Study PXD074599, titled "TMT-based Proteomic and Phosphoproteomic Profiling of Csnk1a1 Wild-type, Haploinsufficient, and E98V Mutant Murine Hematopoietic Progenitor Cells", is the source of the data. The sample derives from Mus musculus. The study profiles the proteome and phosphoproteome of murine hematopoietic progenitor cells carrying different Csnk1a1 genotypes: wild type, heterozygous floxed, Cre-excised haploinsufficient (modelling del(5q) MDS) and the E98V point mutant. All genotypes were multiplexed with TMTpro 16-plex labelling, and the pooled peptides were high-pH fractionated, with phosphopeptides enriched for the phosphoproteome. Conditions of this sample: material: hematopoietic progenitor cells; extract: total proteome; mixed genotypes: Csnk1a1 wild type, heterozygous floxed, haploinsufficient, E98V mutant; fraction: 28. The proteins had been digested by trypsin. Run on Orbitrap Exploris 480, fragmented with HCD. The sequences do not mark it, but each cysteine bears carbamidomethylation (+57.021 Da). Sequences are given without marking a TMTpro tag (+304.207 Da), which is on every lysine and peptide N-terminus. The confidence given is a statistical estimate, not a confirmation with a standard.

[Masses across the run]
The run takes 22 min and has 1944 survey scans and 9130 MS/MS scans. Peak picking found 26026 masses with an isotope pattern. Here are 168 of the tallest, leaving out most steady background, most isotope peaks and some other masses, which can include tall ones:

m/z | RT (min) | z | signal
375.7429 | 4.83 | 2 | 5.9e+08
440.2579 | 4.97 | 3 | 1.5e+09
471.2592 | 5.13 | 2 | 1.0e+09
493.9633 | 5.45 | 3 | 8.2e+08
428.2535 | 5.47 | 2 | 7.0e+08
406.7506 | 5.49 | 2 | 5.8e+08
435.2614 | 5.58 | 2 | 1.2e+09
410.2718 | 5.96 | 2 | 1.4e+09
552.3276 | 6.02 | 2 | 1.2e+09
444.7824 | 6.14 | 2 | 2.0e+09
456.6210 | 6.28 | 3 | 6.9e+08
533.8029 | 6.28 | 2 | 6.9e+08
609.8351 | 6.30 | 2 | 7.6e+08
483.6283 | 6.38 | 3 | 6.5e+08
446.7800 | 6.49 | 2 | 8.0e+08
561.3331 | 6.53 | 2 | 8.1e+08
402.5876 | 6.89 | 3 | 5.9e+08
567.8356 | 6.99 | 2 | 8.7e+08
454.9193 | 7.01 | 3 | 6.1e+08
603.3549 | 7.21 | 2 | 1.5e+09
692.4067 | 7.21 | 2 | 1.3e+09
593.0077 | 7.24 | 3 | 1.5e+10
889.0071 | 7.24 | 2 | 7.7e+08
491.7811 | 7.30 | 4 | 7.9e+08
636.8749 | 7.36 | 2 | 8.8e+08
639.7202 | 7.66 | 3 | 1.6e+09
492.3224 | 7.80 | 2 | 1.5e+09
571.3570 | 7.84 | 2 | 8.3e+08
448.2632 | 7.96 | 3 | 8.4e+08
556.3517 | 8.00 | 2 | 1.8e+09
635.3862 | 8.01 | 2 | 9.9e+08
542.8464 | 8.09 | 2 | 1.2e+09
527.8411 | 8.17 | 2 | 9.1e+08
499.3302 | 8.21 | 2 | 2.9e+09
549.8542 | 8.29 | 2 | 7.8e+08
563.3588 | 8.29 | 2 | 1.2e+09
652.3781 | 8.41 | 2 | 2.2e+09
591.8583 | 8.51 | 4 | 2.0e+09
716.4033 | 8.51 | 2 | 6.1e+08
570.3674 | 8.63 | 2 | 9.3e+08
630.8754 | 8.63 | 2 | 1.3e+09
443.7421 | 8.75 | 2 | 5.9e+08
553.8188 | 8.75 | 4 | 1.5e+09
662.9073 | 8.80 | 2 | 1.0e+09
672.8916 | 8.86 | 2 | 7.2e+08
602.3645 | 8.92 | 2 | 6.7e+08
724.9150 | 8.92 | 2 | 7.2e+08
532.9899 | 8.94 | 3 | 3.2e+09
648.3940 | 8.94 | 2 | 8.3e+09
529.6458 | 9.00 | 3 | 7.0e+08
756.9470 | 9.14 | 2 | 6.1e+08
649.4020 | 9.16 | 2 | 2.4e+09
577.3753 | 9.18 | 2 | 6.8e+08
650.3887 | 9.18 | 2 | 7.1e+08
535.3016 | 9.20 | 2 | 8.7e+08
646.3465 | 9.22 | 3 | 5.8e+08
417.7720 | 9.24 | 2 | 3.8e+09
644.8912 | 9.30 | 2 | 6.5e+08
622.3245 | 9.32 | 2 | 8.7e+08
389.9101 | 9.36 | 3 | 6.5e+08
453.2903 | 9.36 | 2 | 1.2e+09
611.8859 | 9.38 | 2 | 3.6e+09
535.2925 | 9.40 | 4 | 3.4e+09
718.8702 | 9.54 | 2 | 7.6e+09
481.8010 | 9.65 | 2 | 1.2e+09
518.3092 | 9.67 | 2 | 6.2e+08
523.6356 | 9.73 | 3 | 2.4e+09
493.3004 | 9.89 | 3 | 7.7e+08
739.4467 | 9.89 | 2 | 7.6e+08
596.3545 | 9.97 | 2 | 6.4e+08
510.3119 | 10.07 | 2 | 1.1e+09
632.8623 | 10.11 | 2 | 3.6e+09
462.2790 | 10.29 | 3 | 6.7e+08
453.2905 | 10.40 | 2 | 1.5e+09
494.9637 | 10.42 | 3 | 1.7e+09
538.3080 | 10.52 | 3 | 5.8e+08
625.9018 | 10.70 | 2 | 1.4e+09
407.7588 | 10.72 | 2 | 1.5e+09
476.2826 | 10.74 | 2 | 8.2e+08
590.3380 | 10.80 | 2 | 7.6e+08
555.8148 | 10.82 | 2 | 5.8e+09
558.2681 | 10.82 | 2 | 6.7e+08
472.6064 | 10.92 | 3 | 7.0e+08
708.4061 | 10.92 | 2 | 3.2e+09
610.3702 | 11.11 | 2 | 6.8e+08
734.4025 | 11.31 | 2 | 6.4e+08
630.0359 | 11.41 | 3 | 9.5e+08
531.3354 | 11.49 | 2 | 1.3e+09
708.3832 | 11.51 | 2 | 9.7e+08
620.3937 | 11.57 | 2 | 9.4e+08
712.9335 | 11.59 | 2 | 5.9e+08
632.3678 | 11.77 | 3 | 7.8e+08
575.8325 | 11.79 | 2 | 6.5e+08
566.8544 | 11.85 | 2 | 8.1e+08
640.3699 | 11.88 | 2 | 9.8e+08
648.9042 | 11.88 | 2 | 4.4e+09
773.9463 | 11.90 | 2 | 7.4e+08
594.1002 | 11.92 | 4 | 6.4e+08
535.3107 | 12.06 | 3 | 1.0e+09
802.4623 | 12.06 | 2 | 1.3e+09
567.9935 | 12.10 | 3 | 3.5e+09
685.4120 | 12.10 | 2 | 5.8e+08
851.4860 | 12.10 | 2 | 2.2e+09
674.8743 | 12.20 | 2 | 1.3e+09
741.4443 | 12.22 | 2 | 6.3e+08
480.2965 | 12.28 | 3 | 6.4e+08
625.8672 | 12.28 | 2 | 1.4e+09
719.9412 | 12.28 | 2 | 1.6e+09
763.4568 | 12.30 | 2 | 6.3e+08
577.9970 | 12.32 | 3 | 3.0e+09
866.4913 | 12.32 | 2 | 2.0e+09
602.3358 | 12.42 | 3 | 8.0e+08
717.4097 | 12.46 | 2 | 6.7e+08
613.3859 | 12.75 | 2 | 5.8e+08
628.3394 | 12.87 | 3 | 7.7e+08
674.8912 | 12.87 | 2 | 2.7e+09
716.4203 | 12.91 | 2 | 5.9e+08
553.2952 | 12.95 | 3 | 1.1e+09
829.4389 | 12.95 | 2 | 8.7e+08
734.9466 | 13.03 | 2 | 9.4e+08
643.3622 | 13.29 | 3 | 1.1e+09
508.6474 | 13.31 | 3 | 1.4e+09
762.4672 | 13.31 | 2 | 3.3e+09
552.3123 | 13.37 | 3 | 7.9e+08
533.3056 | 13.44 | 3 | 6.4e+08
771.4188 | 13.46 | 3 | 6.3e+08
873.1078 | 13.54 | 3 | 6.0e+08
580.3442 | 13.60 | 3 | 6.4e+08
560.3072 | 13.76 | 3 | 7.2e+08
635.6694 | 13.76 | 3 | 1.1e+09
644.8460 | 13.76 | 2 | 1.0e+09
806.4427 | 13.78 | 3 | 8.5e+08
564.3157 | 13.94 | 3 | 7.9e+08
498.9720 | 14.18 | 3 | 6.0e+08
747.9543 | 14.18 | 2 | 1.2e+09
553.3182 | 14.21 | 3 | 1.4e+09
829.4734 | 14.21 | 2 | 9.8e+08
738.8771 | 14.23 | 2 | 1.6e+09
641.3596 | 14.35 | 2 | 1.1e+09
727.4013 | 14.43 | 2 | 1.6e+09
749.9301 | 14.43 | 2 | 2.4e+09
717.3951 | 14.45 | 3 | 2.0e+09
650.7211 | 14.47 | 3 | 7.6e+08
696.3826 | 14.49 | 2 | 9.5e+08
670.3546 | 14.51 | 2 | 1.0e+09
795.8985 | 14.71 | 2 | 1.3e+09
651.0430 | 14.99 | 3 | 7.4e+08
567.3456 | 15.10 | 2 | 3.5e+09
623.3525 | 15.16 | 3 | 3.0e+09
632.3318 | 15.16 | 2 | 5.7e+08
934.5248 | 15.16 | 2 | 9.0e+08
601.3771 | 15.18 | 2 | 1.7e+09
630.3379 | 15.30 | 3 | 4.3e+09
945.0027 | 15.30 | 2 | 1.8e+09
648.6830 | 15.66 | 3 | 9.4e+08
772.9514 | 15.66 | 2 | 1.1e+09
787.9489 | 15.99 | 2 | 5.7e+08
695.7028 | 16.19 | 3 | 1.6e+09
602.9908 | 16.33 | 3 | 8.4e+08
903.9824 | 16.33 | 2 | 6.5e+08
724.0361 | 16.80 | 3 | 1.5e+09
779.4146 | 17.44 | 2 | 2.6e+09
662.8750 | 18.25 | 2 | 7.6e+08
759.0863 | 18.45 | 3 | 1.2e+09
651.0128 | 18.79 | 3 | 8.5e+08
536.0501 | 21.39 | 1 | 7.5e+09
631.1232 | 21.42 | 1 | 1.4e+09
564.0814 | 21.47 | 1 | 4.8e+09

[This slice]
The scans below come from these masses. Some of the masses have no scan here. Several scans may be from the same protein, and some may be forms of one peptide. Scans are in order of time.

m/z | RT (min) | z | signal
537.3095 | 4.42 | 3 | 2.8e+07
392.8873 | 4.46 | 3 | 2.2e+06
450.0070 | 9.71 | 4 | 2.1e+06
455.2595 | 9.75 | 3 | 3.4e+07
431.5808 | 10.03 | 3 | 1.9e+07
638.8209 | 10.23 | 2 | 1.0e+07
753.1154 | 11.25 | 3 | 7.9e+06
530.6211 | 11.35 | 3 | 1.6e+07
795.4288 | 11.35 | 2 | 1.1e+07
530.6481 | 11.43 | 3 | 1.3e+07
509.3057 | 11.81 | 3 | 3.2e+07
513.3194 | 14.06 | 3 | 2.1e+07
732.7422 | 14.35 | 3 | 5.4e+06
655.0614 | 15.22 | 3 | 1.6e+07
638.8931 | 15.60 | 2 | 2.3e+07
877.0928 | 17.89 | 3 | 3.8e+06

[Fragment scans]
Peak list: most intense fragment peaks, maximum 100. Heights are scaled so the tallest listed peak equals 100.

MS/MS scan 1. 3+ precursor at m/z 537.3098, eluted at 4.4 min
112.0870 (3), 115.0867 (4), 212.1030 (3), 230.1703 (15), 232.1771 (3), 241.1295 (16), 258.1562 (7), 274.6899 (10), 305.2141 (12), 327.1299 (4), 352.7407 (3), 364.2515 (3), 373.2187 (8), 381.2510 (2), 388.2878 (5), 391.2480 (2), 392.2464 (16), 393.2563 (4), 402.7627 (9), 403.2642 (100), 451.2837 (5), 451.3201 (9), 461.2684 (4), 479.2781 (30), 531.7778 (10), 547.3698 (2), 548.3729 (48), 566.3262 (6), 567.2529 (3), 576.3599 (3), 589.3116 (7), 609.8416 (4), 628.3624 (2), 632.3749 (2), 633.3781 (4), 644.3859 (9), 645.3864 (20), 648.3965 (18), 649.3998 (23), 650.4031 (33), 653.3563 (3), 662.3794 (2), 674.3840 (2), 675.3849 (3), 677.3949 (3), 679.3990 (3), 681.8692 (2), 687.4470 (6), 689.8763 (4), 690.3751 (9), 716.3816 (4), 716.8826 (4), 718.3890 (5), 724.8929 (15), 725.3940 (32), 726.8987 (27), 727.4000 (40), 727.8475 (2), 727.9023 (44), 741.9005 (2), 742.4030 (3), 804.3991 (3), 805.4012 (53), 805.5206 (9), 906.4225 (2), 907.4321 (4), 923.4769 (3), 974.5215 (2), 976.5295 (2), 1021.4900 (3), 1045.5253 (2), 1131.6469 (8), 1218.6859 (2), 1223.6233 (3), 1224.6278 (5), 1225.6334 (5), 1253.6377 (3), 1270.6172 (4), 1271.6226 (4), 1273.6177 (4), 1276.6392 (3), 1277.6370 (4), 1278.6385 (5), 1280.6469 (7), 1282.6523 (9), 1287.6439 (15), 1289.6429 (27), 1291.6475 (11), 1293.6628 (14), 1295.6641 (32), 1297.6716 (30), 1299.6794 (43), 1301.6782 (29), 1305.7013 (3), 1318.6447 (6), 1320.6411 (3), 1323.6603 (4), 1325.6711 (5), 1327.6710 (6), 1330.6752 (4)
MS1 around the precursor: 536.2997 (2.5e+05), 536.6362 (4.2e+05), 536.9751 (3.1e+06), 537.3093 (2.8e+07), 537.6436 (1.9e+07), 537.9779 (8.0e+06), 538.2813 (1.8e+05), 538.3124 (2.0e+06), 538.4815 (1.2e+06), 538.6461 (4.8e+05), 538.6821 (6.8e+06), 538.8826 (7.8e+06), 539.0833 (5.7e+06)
Likeliest peptide: SSPNDTRPK - 99%
From: PHD finger protein 6 (Phf6, Q9D4J7)
Assigned peaks:
imm(R-NH3) 112.0870
y2^2 274.6899
cleaved tag 305.2141
int PND 327.1299
y3^2 352.7407
a1 364.2515
b1 392.2464
y4^2 403.2642
a2 451.2837
y1 451.3201
b2-H2O 461.2684
b2 479.2781
b7^2 531.7778
y2 548.3729
y7^2 566.3262
y8^2 609.8416
a4 662.3794
y3-NH3 687.4470
b4 690.3751
b5 805.4012
y4 805.5206
b7-NH3 1045.5253
y7 1131.6469
y8 1218.6859

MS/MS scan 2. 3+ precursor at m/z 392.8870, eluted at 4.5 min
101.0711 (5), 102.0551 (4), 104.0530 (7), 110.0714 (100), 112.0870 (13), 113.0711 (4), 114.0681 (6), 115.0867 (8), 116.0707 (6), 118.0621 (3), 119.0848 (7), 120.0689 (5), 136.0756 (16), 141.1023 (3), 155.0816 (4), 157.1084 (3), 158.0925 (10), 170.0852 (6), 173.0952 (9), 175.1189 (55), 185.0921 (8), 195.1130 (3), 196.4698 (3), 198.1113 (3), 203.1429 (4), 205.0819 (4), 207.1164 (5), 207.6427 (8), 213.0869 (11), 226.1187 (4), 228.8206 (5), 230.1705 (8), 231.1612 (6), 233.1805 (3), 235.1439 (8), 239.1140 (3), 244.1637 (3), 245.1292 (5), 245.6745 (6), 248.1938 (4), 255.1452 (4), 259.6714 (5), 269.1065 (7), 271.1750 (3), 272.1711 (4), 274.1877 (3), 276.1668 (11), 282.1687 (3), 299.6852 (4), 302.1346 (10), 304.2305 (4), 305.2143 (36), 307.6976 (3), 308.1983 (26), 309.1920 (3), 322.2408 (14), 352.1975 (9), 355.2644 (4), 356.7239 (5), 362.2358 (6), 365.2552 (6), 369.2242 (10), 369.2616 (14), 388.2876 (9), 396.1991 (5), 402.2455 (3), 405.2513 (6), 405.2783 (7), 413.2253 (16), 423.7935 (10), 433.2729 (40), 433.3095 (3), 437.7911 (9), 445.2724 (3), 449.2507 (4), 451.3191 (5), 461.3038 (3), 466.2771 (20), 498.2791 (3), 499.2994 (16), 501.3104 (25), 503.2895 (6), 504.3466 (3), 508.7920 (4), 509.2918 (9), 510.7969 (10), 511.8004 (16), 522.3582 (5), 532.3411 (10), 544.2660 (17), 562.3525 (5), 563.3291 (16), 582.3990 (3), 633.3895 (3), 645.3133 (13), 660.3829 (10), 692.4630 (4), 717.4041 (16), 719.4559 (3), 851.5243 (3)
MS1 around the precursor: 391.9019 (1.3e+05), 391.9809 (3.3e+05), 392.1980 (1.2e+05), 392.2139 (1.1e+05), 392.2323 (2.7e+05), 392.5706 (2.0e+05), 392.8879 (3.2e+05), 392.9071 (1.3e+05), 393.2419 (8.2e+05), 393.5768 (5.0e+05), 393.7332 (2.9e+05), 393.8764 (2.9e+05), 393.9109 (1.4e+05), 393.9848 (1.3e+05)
Likeliest peptide: QVTMHTR - 99%
From: Protein Daple (Ccdc88c, Q6VGS5)
Assigned peaks:
imm(Q) 101.0711
imm(M) 104.0530
imm(H) 110.0714
imm(R-NH3) 112.0870
y1-H2O 157.1084
y1-NH3 158.0925
y1 175.1189
y3-H2O^2 198.1113
y3^2 207.1164
y2 276.1668
cleaved tag 305.2143
y3-NH3 396.1991
a1 405.2783
y3 413.2253
b1 433.2729
a2 504.3466
b2 532.3411
y4 544.2660
b3 633.3895
y5 645.3133

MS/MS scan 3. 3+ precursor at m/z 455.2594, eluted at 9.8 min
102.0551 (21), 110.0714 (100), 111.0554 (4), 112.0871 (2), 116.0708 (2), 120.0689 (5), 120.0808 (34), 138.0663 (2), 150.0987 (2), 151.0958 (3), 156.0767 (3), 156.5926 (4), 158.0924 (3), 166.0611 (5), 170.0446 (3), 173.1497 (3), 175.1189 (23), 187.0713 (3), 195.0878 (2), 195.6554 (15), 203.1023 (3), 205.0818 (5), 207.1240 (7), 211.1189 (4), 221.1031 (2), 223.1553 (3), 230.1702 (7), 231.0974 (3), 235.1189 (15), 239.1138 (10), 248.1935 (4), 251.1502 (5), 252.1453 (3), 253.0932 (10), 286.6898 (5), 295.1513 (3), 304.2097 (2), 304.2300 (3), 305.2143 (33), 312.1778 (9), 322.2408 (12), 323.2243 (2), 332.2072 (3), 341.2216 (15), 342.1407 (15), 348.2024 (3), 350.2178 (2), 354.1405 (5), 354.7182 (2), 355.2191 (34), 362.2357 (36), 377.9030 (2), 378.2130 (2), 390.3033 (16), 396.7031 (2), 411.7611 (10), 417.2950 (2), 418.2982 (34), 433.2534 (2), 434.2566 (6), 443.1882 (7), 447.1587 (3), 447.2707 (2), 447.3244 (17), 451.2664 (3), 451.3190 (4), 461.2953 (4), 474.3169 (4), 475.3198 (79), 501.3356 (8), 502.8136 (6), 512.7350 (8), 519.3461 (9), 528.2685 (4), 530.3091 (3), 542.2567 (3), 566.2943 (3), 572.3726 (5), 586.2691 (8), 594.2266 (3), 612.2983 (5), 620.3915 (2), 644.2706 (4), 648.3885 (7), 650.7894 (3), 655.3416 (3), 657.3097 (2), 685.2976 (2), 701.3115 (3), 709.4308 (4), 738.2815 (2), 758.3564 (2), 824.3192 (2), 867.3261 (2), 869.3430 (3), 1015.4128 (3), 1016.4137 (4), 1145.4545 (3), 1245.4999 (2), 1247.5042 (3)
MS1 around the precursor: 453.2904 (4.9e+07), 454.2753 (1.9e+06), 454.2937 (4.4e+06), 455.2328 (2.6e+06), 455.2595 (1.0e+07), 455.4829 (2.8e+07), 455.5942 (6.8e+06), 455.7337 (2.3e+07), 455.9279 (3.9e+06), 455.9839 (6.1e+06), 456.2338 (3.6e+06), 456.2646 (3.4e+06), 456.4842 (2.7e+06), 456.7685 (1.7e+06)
Likeliest peptide: GIPHLVTHDA - 99%
From: Small ribosomal subunit protein eS4 (Rps4x, P62702)
Assigned peaks:
imm(H) 110.0714
y2-H2O 187.0713
y2 205.0818
int PH-CO 207.1240
int TH-CO 211.1189
int TH-H2O 221.1031
int HL-CO 223.1553
int PH 235.1189
int TH 239.1138
int HL 251.1502
int HD 253.0932
cleaved tag 305.2143
y3 342.1407
int IPH 348.2024
int HLV 350.2178
int THD 354.1405
b4^2 355.2191
b1 362.2357
y7^2 396.7031
b5^2 411.7611
y4 443.1882
int PHLV 447.2707
a2 447.3244
int HLVT 451.2664
b6^2 461.2953
b2 475.3198
b7-H2O^2 502.8136
y5 542.2567
b3 572.3726
y6 655.3416
b4 709.4308

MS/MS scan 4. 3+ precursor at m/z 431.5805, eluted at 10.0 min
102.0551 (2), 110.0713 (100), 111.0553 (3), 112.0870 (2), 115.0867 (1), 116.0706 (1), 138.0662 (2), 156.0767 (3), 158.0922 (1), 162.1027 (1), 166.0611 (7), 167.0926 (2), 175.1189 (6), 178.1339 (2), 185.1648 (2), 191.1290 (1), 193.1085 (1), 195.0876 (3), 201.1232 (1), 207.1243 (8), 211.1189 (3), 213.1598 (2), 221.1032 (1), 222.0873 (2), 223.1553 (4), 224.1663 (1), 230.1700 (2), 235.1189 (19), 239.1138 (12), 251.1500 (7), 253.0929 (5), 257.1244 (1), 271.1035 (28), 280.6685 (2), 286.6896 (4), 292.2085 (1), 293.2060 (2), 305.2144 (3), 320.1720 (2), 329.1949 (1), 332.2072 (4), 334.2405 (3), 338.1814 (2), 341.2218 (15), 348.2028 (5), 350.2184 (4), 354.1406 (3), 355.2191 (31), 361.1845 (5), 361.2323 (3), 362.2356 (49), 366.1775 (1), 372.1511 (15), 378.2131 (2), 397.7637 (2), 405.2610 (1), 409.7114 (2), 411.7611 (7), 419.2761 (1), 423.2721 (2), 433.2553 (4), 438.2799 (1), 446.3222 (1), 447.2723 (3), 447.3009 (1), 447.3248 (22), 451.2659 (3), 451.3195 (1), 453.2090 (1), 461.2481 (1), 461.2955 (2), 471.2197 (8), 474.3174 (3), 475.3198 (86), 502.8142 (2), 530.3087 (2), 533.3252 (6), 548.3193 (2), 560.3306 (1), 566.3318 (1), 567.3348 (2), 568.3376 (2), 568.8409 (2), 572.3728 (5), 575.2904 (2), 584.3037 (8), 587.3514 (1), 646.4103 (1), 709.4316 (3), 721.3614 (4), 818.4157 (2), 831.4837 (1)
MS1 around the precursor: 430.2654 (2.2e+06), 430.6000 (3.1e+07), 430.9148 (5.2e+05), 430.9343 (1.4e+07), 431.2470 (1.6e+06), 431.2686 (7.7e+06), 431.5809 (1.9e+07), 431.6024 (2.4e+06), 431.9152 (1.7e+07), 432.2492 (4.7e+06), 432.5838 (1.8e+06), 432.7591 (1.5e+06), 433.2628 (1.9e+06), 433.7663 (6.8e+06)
Against scan 3, this peptide measures about 71.04 Da lighter. Shared peaks include scan 3's b1, b2, b3, b4, b4^2, b5^2 and b6^2. Moved by the same mass, divided by the ion's charge: scan 3's y3 to 271.1035 (y2 here), y4 to 372.1511 (y3 here), y5 to 471.2197 (y4 here), y6 to 584.3037 (y5 here), y7^2 to 361.1845 (y6^2 here).
Likeliest peptide: GIPHLVTHD - 99%
From: Small ribosomal subunit protein eS4 (Rps4x, P62702)
Assigned peaks:
imm(H) 110.0713
int LV-CO 185.1648
int VT 201.1232
int PH-CO 207.1243
int TH-CO 211.1189
int LV 213.1598
int TH-H2O 221.1032
int HL-CO 223.1553
int PH 235.1189
int TH 239.1138
int HL 251.1500
y2-H2O 253.0929
y2 271.1035
cleaved tag 305.2144
int VTH-H2O 320.1720
a1 334.2405
int VTH 338.1814
int IPH 348.2028
int HLV 350.2184
y3-H2O 354.1406
b4^2 355.2191
y6^2 361.1845
b1 362.2356
y3 372.1511
y7^2 409.7114
b5^2 411.7611
int PHLV 447.2723
a2 447.3248
int HLVT 451.2659
y4-H2O 453.2090
b6^2 461.2955
y4 471.2197
b2 475.3198
b7-H2O^2 502.8142
int PHLVT 548.3193
b3 572.3728
y5 584.3037
b4 709.4316
y6 721.3614
y7 818.4157

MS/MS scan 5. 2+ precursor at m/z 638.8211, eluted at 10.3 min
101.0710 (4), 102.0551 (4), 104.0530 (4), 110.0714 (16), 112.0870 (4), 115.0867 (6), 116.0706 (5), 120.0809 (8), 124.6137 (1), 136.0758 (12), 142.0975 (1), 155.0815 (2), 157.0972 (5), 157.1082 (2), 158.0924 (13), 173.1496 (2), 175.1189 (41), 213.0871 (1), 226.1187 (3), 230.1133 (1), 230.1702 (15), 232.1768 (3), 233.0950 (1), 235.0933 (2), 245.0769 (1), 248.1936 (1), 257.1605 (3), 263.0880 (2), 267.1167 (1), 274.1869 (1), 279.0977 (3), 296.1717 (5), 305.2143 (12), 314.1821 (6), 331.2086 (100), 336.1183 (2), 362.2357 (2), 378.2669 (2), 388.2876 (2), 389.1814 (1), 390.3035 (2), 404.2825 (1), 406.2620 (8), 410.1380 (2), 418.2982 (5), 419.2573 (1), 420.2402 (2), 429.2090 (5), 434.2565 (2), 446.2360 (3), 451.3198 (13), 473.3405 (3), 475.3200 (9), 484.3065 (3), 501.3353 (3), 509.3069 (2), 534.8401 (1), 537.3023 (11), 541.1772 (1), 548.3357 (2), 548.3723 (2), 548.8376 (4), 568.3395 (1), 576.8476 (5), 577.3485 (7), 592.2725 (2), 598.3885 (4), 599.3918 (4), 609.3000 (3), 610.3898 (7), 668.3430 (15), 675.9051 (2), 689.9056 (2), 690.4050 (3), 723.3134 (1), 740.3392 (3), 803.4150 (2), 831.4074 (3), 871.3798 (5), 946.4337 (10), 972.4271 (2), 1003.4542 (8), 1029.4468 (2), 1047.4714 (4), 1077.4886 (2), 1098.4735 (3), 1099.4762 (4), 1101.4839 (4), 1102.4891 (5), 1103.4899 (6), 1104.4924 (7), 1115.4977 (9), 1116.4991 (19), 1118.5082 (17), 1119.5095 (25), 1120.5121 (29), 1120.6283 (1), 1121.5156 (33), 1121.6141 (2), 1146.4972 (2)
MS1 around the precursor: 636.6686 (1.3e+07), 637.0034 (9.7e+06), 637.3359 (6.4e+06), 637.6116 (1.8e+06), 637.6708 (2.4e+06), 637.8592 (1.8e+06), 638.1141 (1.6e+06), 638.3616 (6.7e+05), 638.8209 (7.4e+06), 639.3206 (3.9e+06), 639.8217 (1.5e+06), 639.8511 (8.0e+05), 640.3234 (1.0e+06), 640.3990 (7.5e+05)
Likeliest peptide: TMMYDGVR - 99%
From: RalA-binding protein 1 (Ralbp1, Q62172)
Assigned peaks:
imm(M) 104.0530
imm(R-NH3) 112.0870
imm(Y) 136.0758
int GV 157.0972
y1-H2O 157.1082
y1-NH3 158.0924
y1 175.1189
int MM-CO 235.0933
y2-NH3 257.1605
int MM 263.0880
y2 274.1869
int YD 279.0977
cleaved tag 305.2143
y3-NH3 314.1821
y3 331.2086
int YDG 336.1183
a1 378.2669
b1 406.2620
int MYD 410.1380
y4-NH3 429.2090
y4 446.2360
a2 509.3069
b2 537.3023
int MMYD 541.1772
y5-NH3 592.2725
y5 609.3000
b3 668.3430
y6-NH3 723.3134
y6 740.3392
a4 803.4150
b4 831.4074
y7 871.3798
b5 946.4337
b6 1003.4542

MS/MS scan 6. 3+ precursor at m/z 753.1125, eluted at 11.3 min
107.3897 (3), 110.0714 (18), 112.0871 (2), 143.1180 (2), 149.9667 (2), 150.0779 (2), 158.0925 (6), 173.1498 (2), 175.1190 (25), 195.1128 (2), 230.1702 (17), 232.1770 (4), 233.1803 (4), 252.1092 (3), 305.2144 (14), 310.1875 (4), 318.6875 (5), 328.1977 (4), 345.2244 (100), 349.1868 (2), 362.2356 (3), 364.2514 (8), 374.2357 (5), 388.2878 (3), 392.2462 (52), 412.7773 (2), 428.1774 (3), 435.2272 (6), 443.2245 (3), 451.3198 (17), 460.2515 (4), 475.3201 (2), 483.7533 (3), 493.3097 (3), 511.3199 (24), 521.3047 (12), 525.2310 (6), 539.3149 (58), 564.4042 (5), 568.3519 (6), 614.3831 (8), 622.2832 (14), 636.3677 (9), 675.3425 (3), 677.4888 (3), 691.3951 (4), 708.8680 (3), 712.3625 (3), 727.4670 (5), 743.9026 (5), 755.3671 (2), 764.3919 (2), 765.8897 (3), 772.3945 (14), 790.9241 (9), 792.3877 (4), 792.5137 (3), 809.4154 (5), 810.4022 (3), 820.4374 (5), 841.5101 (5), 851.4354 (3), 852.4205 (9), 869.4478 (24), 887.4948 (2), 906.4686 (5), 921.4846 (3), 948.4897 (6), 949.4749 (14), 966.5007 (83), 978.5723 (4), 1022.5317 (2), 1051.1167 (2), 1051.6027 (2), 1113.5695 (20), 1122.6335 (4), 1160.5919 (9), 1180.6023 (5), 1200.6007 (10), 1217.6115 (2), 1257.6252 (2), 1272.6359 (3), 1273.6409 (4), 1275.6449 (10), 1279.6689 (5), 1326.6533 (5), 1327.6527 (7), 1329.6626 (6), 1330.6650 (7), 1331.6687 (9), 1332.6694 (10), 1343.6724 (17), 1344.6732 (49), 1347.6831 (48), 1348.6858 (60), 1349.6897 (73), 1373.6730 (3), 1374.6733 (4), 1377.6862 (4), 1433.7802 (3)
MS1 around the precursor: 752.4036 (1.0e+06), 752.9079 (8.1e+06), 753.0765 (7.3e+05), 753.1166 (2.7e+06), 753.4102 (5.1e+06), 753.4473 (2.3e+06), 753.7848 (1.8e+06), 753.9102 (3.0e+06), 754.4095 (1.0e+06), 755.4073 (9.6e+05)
Likeliest peptide: SKPVDGGTDDIIK - 90%
From: GRIP and coiled-coil domain-containing protein 2 (Gcc2, Q8CHG3)
Assigned peaks:
cleaved tag 305.2144
a1 364.2514
b1 392.2462
b2^2 412.7773
y1 451.3198
y2 564.4042
b5^2 568.3519
y3 677.4888
b10^2 790.9241
y4 792.5137
y8 1122.6335
y11 1433.7802

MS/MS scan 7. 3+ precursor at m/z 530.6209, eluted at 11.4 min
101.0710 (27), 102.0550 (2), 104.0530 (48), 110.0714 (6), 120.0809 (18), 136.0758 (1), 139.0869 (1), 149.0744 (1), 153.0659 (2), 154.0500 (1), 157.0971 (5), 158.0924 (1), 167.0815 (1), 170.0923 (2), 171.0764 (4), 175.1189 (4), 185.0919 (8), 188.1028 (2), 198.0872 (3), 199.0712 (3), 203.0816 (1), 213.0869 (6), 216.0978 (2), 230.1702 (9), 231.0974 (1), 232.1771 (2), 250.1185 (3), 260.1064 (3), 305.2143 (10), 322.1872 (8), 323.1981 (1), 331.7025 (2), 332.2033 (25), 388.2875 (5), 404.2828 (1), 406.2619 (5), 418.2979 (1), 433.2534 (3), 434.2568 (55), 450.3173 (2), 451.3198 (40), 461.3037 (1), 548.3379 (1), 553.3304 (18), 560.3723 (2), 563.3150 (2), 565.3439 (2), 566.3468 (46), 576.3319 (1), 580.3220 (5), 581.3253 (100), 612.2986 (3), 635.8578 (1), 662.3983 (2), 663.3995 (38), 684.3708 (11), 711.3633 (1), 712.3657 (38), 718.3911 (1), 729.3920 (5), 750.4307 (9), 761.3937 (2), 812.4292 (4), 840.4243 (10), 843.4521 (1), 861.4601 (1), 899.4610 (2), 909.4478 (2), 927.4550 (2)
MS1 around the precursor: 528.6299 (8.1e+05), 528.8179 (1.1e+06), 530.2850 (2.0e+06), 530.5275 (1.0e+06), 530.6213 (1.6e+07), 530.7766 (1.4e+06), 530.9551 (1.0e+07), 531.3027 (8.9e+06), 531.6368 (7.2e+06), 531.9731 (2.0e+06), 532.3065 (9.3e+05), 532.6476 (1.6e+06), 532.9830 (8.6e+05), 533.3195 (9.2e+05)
Likeliest peptide: EFMQSPDK - 99%
From: Proton-activated chloride channel (Pacc1, Q9D771)
Assigned peaks:
imm(Q) 101.0710
imm(E) 102.0550
imm(M) 104.0530
imm(F) 120.0809
int SP-CO 157.0971
int SP-H2O 167.0815
int SP 185.0919
int QS-CO 188.1028
int QS-H2O 198.0872
int PD 213.0869
int QS 216.0978
int MQ 260.1064
cleaved tag 305.2143
y3-H2O^2 323.1981
y3^2 332.2033
a1 406.2619
b1 434.2568
y1 451.3198
y2-H2O 548.3379
a2 553.3304
b2-H2O 563.3150
y2 566.3468
b2 581.3253
y3 663.3995
a3 684.3708
b3 712.3657
y4 750.4307
a4 812.4292
b4 840.4243
y5-NH3 861.4601
a5 899.4610
b5-H2O 909.4478
b5 927.4550

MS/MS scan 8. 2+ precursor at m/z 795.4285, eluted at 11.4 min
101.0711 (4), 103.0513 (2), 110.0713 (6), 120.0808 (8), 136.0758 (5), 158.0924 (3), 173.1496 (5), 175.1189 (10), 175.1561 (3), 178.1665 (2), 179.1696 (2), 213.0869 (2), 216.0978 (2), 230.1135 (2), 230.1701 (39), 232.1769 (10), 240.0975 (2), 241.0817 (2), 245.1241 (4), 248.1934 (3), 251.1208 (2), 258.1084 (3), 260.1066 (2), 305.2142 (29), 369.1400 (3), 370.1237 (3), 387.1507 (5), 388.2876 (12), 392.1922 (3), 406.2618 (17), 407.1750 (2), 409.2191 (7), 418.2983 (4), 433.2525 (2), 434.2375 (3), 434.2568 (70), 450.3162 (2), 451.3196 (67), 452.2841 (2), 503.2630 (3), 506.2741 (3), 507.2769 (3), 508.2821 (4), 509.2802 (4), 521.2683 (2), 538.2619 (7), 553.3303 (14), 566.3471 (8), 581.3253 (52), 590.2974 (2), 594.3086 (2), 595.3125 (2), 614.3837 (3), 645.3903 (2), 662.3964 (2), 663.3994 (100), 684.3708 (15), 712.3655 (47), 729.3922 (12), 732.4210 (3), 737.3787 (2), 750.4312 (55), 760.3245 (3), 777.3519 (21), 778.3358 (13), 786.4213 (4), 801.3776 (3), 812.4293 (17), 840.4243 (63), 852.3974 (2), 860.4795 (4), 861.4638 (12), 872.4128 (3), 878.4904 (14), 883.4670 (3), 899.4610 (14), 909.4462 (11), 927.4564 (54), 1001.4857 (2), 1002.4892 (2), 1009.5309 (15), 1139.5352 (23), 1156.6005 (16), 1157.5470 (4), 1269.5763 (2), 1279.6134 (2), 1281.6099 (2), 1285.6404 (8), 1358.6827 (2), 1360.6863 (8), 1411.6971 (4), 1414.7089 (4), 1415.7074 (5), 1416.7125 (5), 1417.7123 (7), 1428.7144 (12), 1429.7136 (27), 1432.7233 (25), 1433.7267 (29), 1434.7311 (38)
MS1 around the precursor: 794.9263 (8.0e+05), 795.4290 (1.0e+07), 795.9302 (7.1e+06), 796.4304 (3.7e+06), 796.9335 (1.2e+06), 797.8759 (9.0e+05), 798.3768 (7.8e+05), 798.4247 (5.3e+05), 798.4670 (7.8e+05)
The same neutral mass as scan 7, at another charge and at about the same time. Recurring here: that scan's b2, b3, b4, b5, y1, y2, y3 and y4.
Likeliest peptide: EFMQSPDK - 99%
From: Proton-activated chloride channel (Pacc1, Q9D771)
Assigned peaks:
imm(Q) 101.0711
imm(F) 120.0808
int PD 213.0869
int QS 216.0978
int MQ 260.1066
cleaved tag 305.2142
a1 406.2618
int FMQ 407.1750
b1 434.2568
y1 451.3196
a2 553.3303
y2 566.3471
b2 581.3253
y3-H2O 645.3903
y3 663.3994
a3 684.3708
b3 712.3655
y4-H2O 732.4210
y4 750.4312
precursor-H2O^2 786.4213
a4 812.4293
b4 840.4243
y5-H2O 860.4795
y5-NH3 861.4638
y5 878.4904
a5 899.4610
b5-H2O 909.4462
b5 927.4564
y6 1009.5309
b7 1139.5352
y7 1156.6005

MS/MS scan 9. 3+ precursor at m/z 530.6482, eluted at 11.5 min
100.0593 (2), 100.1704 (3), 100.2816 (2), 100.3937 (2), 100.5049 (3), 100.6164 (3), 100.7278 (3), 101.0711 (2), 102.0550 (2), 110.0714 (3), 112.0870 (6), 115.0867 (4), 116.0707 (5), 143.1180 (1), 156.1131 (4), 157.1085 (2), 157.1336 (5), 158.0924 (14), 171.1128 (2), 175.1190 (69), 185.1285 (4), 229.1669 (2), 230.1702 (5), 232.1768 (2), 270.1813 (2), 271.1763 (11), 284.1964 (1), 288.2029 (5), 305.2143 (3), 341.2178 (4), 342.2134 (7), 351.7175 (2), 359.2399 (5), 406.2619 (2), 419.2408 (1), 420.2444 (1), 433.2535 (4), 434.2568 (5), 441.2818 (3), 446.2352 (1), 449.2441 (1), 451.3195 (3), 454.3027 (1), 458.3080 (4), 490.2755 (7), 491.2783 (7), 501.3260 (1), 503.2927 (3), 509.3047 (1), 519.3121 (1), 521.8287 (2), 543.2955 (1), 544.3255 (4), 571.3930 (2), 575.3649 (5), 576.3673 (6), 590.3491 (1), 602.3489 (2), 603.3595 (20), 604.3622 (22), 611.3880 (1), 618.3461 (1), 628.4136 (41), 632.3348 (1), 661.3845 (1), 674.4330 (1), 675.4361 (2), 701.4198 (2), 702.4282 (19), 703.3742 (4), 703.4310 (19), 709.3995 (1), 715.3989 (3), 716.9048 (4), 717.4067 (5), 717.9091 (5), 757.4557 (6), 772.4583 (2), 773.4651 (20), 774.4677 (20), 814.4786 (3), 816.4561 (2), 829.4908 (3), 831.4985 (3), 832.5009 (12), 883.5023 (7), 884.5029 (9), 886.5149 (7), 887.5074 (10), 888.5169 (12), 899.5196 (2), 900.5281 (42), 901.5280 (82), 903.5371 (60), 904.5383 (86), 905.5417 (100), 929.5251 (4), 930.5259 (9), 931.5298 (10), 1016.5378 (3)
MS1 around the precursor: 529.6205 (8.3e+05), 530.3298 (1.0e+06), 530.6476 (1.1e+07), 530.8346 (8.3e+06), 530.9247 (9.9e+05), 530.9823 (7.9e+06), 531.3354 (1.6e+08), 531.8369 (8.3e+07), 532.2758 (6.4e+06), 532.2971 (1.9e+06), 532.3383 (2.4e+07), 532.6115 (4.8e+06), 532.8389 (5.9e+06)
Likeliest peptide: LRAEIAEIQSR - 95%
From: RalA-binding protein 1 (Ralbp1, Q62172)
Assigned peaks:
imm(Q) 101.0711
imm(E) 102.0550
imm(R-NH3) 112.0870
y1-H2O 157.1085
y1-NH3 158.0924
y1 175.1190
cleaved tag 305.2143
y4 503.2927
b7^2 544.3255
b3-NH3 628.4136
y5 632.3348
y6 703.3742
b4-NH3 757.4557
y7 816.4561
y9 1016.5378

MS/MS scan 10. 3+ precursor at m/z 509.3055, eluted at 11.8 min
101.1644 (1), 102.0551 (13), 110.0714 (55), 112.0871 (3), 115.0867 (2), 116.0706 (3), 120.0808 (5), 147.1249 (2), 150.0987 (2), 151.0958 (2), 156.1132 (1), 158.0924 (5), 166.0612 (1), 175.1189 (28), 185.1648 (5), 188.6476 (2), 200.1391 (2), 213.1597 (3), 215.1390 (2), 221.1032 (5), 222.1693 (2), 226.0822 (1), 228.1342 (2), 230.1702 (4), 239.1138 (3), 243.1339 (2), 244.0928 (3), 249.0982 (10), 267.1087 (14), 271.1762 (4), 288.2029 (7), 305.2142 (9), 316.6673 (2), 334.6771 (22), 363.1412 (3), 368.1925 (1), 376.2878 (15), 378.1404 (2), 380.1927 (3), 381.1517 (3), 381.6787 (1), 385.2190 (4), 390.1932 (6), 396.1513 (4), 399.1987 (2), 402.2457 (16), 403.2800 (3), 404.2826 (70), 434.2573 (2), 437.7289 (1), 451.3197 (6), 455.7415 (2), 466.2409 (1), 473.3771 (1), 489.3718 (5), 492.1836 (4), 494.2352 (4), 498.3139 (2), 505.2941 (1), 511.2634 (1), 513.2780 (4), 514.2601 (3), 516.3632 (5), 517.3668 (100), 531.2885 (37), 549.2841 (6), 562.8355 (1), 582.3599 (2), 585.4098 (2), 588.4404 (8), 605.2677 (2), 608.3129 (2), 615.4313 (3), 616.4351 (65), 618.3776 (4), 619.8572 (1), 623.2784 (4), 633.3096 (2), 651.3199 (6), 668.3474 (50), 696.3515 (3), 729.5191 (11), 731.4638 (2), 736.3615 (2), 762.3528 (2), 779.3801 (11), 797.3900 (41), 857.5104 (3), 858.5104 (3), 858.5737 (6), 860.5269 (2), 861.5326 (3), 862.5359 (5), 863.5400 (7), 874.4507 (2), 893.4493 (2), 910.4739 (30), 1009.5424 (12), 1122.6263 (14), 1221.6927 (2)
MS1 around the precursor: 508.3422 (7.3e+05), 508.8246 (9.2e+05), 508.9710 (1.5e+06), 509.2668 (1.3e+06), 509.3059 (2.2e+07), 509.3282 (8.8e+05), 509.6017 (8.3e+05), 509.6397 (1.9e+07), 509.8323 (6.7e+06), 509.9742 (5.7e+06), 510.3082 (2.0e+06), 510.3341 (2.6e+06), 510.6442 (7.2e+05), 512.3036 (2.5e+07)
Likeliest peptide: VLVIEHENLR - 99%
From: GRIP and coiled-coil domain-containing protein 2 (Gcc2, Q8CHG3)
Assigned peaks:
imm(E) 102.0551
imm(H) 110.0714
imm(R-NH3) 112.0871
y1-NH3 158.0924
y1 175.1189
int LV-CO 185.1648
int NL-CO 200.1391
int LV 213.1597
int IE-CO 215.1390
int EN-H2O 226.0822
int NL 228.1342
int EH-CO 239.1138
int IE 243.1339
int EN 244.0928
int EH-H2O 249.0982
int EH 267.1087
y2-NH3 271.1762
y2 288.2029
cleaved tag 305.2142
y5^2 334.6771
int HEN-H2O 363.1412
a1 376.2878
int EHE-H2O 378.1404
int IEH 380.1927
int HEN 381.1517
y3-NH3 385.2190
y6-H2O^2 390.1932
int EHE 396.1513
y6^2 399.1987
y3 402.2457
b1 404.2826
y7^2 455.7415
a2 489.3718
int HENL 494.2352
b6^2 498.3139
y4-H2O 513.2780
y4-NH3 514.2601
b2 517.3668
y4 531.2885
b7^2 562.8355
a3 588.4404
b3 616.4351
b8^2 619.8572
y5-NH3 651.3199
y5 668.3474
b4 729.5191
y6-H2O 779.3801
y6 797.3900
y7-NH3 893.4493
y7 910.4739
y8 1009.5424
y9 1122.6263

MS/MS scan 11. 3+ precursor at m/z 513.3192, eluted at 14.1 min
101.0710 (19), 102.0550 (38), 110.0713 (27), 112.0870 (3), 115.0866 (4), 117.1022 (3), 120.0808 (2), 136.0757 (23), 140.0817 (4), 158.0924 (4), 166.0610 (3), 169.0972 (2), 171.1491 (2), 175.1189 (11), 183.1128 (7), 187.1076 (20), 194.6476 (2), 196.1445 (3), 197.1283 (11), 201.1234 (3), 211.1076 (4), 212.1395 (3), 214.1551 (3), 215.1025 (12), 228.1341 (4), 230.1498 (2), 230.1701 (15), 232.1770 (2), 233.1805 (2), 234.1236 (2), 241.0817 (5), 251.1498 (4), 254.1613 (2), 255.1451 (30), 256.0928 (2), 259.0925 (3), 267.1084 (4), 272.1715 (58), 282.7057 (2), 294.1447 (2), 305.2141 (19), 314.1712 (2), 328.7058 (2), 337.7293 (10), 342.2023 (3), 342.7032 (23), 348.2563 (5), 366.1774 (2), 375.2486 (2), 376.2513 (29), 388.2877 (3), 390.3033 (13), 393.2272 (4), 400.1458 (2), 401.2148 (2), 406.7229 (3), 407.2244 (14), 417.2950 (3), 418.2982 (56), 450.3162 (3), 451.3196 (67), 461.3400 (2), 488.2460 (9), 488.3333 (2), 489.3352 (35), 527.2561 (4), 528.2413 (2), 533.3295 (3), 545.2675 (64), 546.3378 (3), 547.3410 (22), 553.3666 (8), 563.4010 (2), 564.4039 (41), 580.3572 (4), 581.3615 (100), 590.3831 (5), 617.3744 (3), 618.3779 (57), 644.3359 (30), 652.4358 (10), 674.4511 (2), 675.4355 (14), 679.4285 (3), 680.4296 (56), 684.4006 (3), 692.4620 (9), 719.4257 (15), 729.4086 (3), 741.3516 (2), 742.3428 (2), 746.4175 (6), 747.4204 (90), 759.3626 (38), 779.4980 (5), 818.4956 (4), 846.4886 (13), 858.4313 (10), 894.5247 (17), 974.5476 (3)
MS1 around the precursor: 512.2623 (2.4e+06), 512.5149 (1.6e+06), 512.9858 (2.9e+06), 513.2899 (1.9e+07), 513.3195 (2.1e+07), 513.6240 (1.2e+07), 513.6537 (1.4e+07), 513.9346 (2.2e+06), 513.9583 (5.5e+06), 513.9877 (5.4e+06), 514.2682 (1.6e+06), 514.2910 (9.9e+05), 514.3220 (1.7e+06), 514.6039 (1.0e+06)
Likeliest peptide: ALEEVQLK - 99%
From: ATP-binding cassette sub-family C member 4 (Abcc4, E9Q236)
Assigned peaks:
imm(Q) 101.0710
imm(E) 102.0550
y2^2 282.7057
cleaved tag 305.2141
a1 348.2563
b1 376.2513
y1 451.3196
a2 461.3400
b2 489.3352
y2 564.4039
a3 590.3831
b3 618.3779
y3-H2O 674.4511
y3-NH3 675.4355
y3 692.4620
a4 719.4257
b4-H2O 729.4086
b4 747.4204
a5 818.4956
b5 846.4886
b6 974.5476

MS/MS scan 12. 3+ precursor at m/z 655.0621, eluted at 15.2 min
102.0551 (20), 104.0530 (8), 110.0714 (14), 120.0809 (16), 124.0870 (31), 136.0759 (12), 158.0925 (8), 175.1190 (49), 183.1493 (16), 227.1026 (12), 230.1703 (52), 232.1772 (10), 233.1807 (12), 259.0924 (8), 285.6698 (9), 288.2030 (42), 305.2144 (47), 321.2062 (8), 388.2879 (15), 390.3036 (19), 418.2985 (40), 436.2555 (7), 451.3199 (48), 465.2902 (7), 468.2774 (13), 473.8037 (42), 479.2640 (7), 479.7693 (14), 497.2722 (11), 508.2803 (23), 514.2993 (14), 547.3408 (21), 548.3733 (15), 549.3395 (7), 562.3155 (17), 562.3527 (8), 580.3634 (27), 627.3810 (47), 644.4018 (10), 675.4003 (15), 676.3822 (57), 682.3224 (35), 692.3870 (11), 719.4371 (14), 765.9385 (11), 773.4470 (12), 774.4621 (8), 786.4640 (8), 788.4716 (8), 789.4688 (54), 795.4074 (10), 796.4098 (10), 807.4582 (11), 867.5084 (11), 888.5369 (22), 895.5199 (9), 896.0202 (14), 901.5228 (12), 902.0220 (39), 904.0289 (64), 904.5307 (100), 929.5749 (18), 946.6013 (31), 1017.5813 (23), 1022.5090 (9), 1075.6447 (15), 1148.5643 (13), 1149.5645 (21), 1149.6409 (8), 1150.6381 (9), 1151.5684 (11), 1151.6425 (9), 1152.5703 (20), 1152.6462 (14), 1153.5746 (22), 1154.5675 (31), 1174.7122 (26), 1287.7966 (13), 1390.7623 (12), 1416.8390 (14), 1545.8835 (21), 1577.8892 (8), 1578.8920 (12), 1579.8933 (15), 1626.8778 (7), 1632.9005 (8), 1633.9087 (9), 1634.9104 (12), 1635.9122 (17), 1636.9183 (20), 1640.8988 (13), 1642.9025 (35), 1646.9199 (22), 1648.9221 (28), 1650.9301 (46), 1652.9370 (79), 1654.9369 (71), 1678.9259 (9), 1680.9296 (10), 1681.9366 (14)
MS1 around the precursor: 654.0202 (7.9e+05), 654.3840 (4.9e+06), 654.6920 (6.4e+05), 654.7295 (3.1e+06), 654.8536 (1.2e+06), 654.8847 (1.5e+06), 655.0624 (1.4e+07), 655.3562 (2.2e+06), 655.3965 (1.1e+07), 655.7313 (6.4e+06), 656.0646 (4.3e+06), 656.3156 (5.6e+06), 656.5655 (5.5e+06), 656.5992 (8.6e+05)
Likeliest peptide: IEEIVEPLREK - 99%
From: UDP-glucuronic acid decarboxylase 1 (Uxs1, Q91XL3)
Assigned peaks:
imm(E) 102.0551
cleaved tag 305.2144
a1 390.3036
b1 418.2985
y1 451.3199
y5-NH3^2 465.2902
y5^2 473.8037
b2 547.3408
y2-H2O 562.3527
y2 580.3634
y8^2 644.4018
b3 676.3822
y3-NH3 719.4371
y10^2 773.4470
b4 789.4688
b5 888.5369
y5-NH3 929.5749
y5 946.6013
b6 1017.5813
y6 1075.6447
y7 1174.7122
y8 1287.7966
y9 1416.8390
y10 1545.8835

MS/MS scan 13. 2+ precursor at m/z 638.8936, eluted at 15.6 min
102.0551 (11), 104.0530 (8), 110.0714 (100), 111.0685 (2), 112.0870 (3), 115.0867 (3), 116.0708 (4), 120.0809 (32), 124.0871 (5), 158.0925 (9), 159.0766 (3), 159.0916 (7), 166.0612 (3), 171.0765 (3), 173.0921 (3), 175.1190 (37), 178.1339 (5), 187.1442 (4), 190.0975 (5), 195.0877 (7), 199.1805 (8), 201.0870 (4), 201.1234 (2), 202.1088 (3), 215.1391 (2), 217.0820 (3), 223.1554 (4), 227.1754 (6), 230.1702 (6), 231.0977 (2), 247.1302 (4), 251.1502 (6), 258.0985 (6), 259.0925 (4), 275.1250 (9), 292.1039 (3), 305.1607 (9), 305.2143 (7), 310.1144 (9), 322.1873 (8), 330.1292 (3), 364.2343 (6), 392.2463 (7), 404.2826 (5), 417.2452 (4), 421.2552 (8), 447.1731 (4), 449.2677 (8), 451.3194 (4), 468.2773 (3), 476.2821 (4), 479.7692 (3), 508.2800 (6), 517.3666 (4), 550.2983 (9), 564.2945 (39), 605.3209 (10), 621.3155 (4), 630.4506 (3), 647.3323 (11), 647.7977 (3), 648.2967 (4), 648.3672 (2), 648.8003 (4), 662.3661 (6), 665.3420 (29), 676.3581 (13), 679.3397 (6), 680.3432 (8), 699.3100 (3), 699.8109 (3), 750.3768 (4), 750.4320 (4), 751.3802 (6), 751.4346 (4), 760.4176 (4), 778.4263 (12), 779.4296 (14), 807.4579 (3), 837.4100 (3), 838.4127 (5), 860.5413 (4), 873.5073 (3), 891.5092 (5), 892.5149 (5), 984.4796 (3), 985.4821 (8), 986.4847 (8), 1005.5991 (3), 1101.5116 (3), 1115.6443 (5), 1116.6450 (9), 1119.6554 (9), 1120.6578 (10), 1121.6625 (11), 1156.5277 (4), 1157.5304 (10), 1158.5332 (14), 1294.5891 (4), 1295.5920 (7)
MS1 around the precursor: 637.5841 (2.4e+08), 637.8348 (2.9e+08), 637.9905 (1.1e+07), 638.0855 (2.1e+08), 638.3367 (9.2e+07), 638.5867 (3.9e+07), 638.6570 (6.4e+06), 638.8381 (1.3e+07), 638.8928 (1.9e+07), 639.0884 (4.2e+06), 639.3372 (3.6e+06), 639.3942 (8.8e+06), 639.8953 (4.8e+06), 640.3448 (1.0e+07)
Likeliest peptide: VILTELER - 90%
From: Bifunctional apoptosis regulator (Bfar, Q8R079)
Assigned peaks:
imm(E) 102.0551
imm(R-NH3) 112.0870
y1-NH3 158.0925
y1 175.1190
cleaved tag 305.2143
b1 404.2826
y3 417.2452
b2 517.3666
b3 630.4506
y5 647.3323
y6 760.4176
b5 860.5413
y7 873.5073

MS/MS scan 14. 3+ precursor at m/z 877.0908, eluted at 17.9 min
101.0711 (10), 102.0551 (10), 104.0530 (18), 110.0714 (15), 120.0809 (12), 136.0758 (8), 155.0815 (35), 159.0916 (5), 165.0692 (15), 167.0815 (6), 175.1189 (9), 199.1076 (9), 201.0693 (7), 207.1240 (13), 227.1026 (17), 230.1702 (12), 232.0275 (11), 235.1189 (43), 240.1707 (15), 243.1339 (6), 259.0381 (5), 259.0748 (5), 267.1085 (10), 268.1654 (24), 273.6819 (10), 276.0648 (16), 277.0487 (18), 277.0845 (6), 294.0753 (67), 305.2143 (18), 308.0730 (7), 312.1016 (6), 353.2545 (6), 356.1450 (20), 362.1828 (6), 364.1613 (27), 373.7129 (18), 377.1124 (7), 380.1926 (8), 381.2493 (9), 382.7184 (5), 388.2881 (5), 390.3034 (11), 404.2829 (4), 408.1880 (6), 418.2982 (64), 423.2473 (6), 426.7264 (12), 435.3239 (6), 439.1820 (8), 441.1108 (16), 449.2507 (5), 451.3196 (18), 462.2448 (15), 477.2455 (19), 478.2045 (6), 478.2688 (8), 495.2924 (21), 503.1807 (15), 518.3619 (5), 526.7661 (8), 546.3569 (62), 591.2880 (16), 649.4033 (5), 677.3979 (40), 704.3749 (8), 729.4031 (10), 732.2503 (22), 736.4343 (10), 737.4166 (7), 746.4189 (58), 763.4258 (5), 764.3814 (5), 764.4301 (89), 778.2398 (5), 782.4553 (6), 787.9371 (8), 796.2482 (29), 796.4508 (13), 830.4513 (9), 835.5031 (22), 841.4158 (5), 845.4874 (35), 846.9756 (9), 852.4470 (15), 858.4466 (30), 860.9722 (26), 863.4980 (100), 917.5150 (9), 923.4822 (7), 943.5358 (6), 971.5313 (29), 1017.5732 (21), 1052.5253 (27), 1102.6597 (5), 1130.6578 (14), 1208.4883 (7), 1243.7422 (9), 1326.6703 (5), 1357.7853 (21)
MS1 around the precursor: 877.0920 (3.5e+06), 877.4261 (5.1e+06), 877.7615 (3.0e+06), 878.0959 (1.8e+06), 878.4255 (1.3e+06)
Likeliest peptide: LQMSVPGILNPHEIPEEM[Oxidation]CD - 99%
From: Exportin-1 (Xpo1, Q6P5F9)
Assigned peaks:
imm(Q) 101.0711
imm(E) 102.0551
imm(M) 104.0530
imm(H) 110.0714
int PG 155.0815
int PE-CO 199.1076
int PH-CO 207.1240
int PE 227.1026
int PH 235.1189
int EI 243.1339
int EM[Oxidation]-H2O 259.0748
int HE 267.1085
int PGI 268.1654
y2-H2O 276.0648
int EM[Oxidation] 277.0845
y2 294.0753
cleaved tag 305.2143
int M[Oxidation]C 308.0730
int PEE 356.1450
int HEI-H2O 362.1828
int PHE 364.1613
y3-CH4SO 377.1124
int HEI 380.1926
int PGIL 381.2493
a1 390.3034
b1 418.2982
y3 441.1108
int LNPH 462.2448
int PHEI 477.2455
int NPHE 478.2045
int PGILN 495.2924
int PEEM[Oxidation] 503.1807
a2 518.3619
b2 546.3569
a3 649.4033
b3 677.3979
y6-CH4SO 732.2503
a4 736.4343
b4-H2O 746.4189
b4 764.4301
y6-H2O 778.2398
b12-NH3^2 787.9371
y6 796.2482
b12^2 796.4508
a5 835.5031
b5-H2O 845.4874
b13^2 860.9722
b5 863.4980
b14^2 917.5150
b7 1017.5732
a8 1102.6597
b8 1130.6578
y10-CH4SO 1208.4883
b9 1243.7422
b10 1357.7853

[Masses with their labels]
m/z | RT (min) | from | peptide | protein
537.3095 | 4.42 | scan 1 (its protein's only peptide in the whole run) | SSPNDTRPK | Phf6 (rests on one peptide)
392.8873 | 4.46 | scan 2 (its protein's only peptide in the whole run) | QVTMHTR | Ccdc88c (rests on one peptide)
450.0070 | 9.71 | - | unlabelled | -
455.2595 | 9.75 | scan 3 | GIPHLVTHDA | Rps4x
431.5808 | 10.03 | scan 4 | GIPHLVTHD | Rps4x
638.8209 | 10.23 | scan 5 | TMMYDGVR | Ralbp1
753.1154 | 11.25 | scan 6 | SKPVDGGTDDIIK | Gcc2
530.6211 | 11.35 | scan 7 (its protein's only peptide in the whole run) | EFMQSPDK | Pacc1 (rests on one peptide)
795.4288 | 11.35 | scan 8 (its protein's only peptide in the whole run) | EFMQSPDK | Pacc1 (rests on one peptide)
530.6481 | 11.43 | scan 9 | LRAEIAEIQSR | Ralbp1
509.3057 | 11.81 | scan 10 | VLVIEHENLR | Gcc2
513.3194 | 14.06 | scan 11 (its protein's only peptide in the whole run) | ALEEVQLK | Abcc4 (rests on one peptide)
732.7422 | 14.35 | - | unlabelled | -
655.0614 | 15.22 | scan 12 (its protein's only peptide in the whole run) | IEEIVEPLREK | Uxs1 (rests on one peptide)
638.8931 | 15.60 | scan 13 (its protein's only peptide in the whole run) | VILTELER | Bfar (rests on one peptide)
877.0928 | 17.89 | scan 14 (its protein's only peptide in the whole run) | LQMSVPGILNPHEIPEEM[Oxidation]CD | Xpo1 (rests on one peptide)

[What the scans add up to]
- Scans 3 and 4: 2 peptides of Small ribosomal subunit protein eS4 (Rps4x, P62702). These scans cover residues 135-144 of its 263 residues.
- Scans 5 and 9: 2 peptides of RalA-binding protein 1 (Ralbp1, Q62172). These scans cover residues 201-208 and 517-527 of its 648 residues.
- Scans 6 and 10: 2 peptides of GRIP and coiled-coil domain-containing protein 2 (Gcc2, Q8CHG3). These scans cover residues 59-71 and 891-900 of its 1680 residues.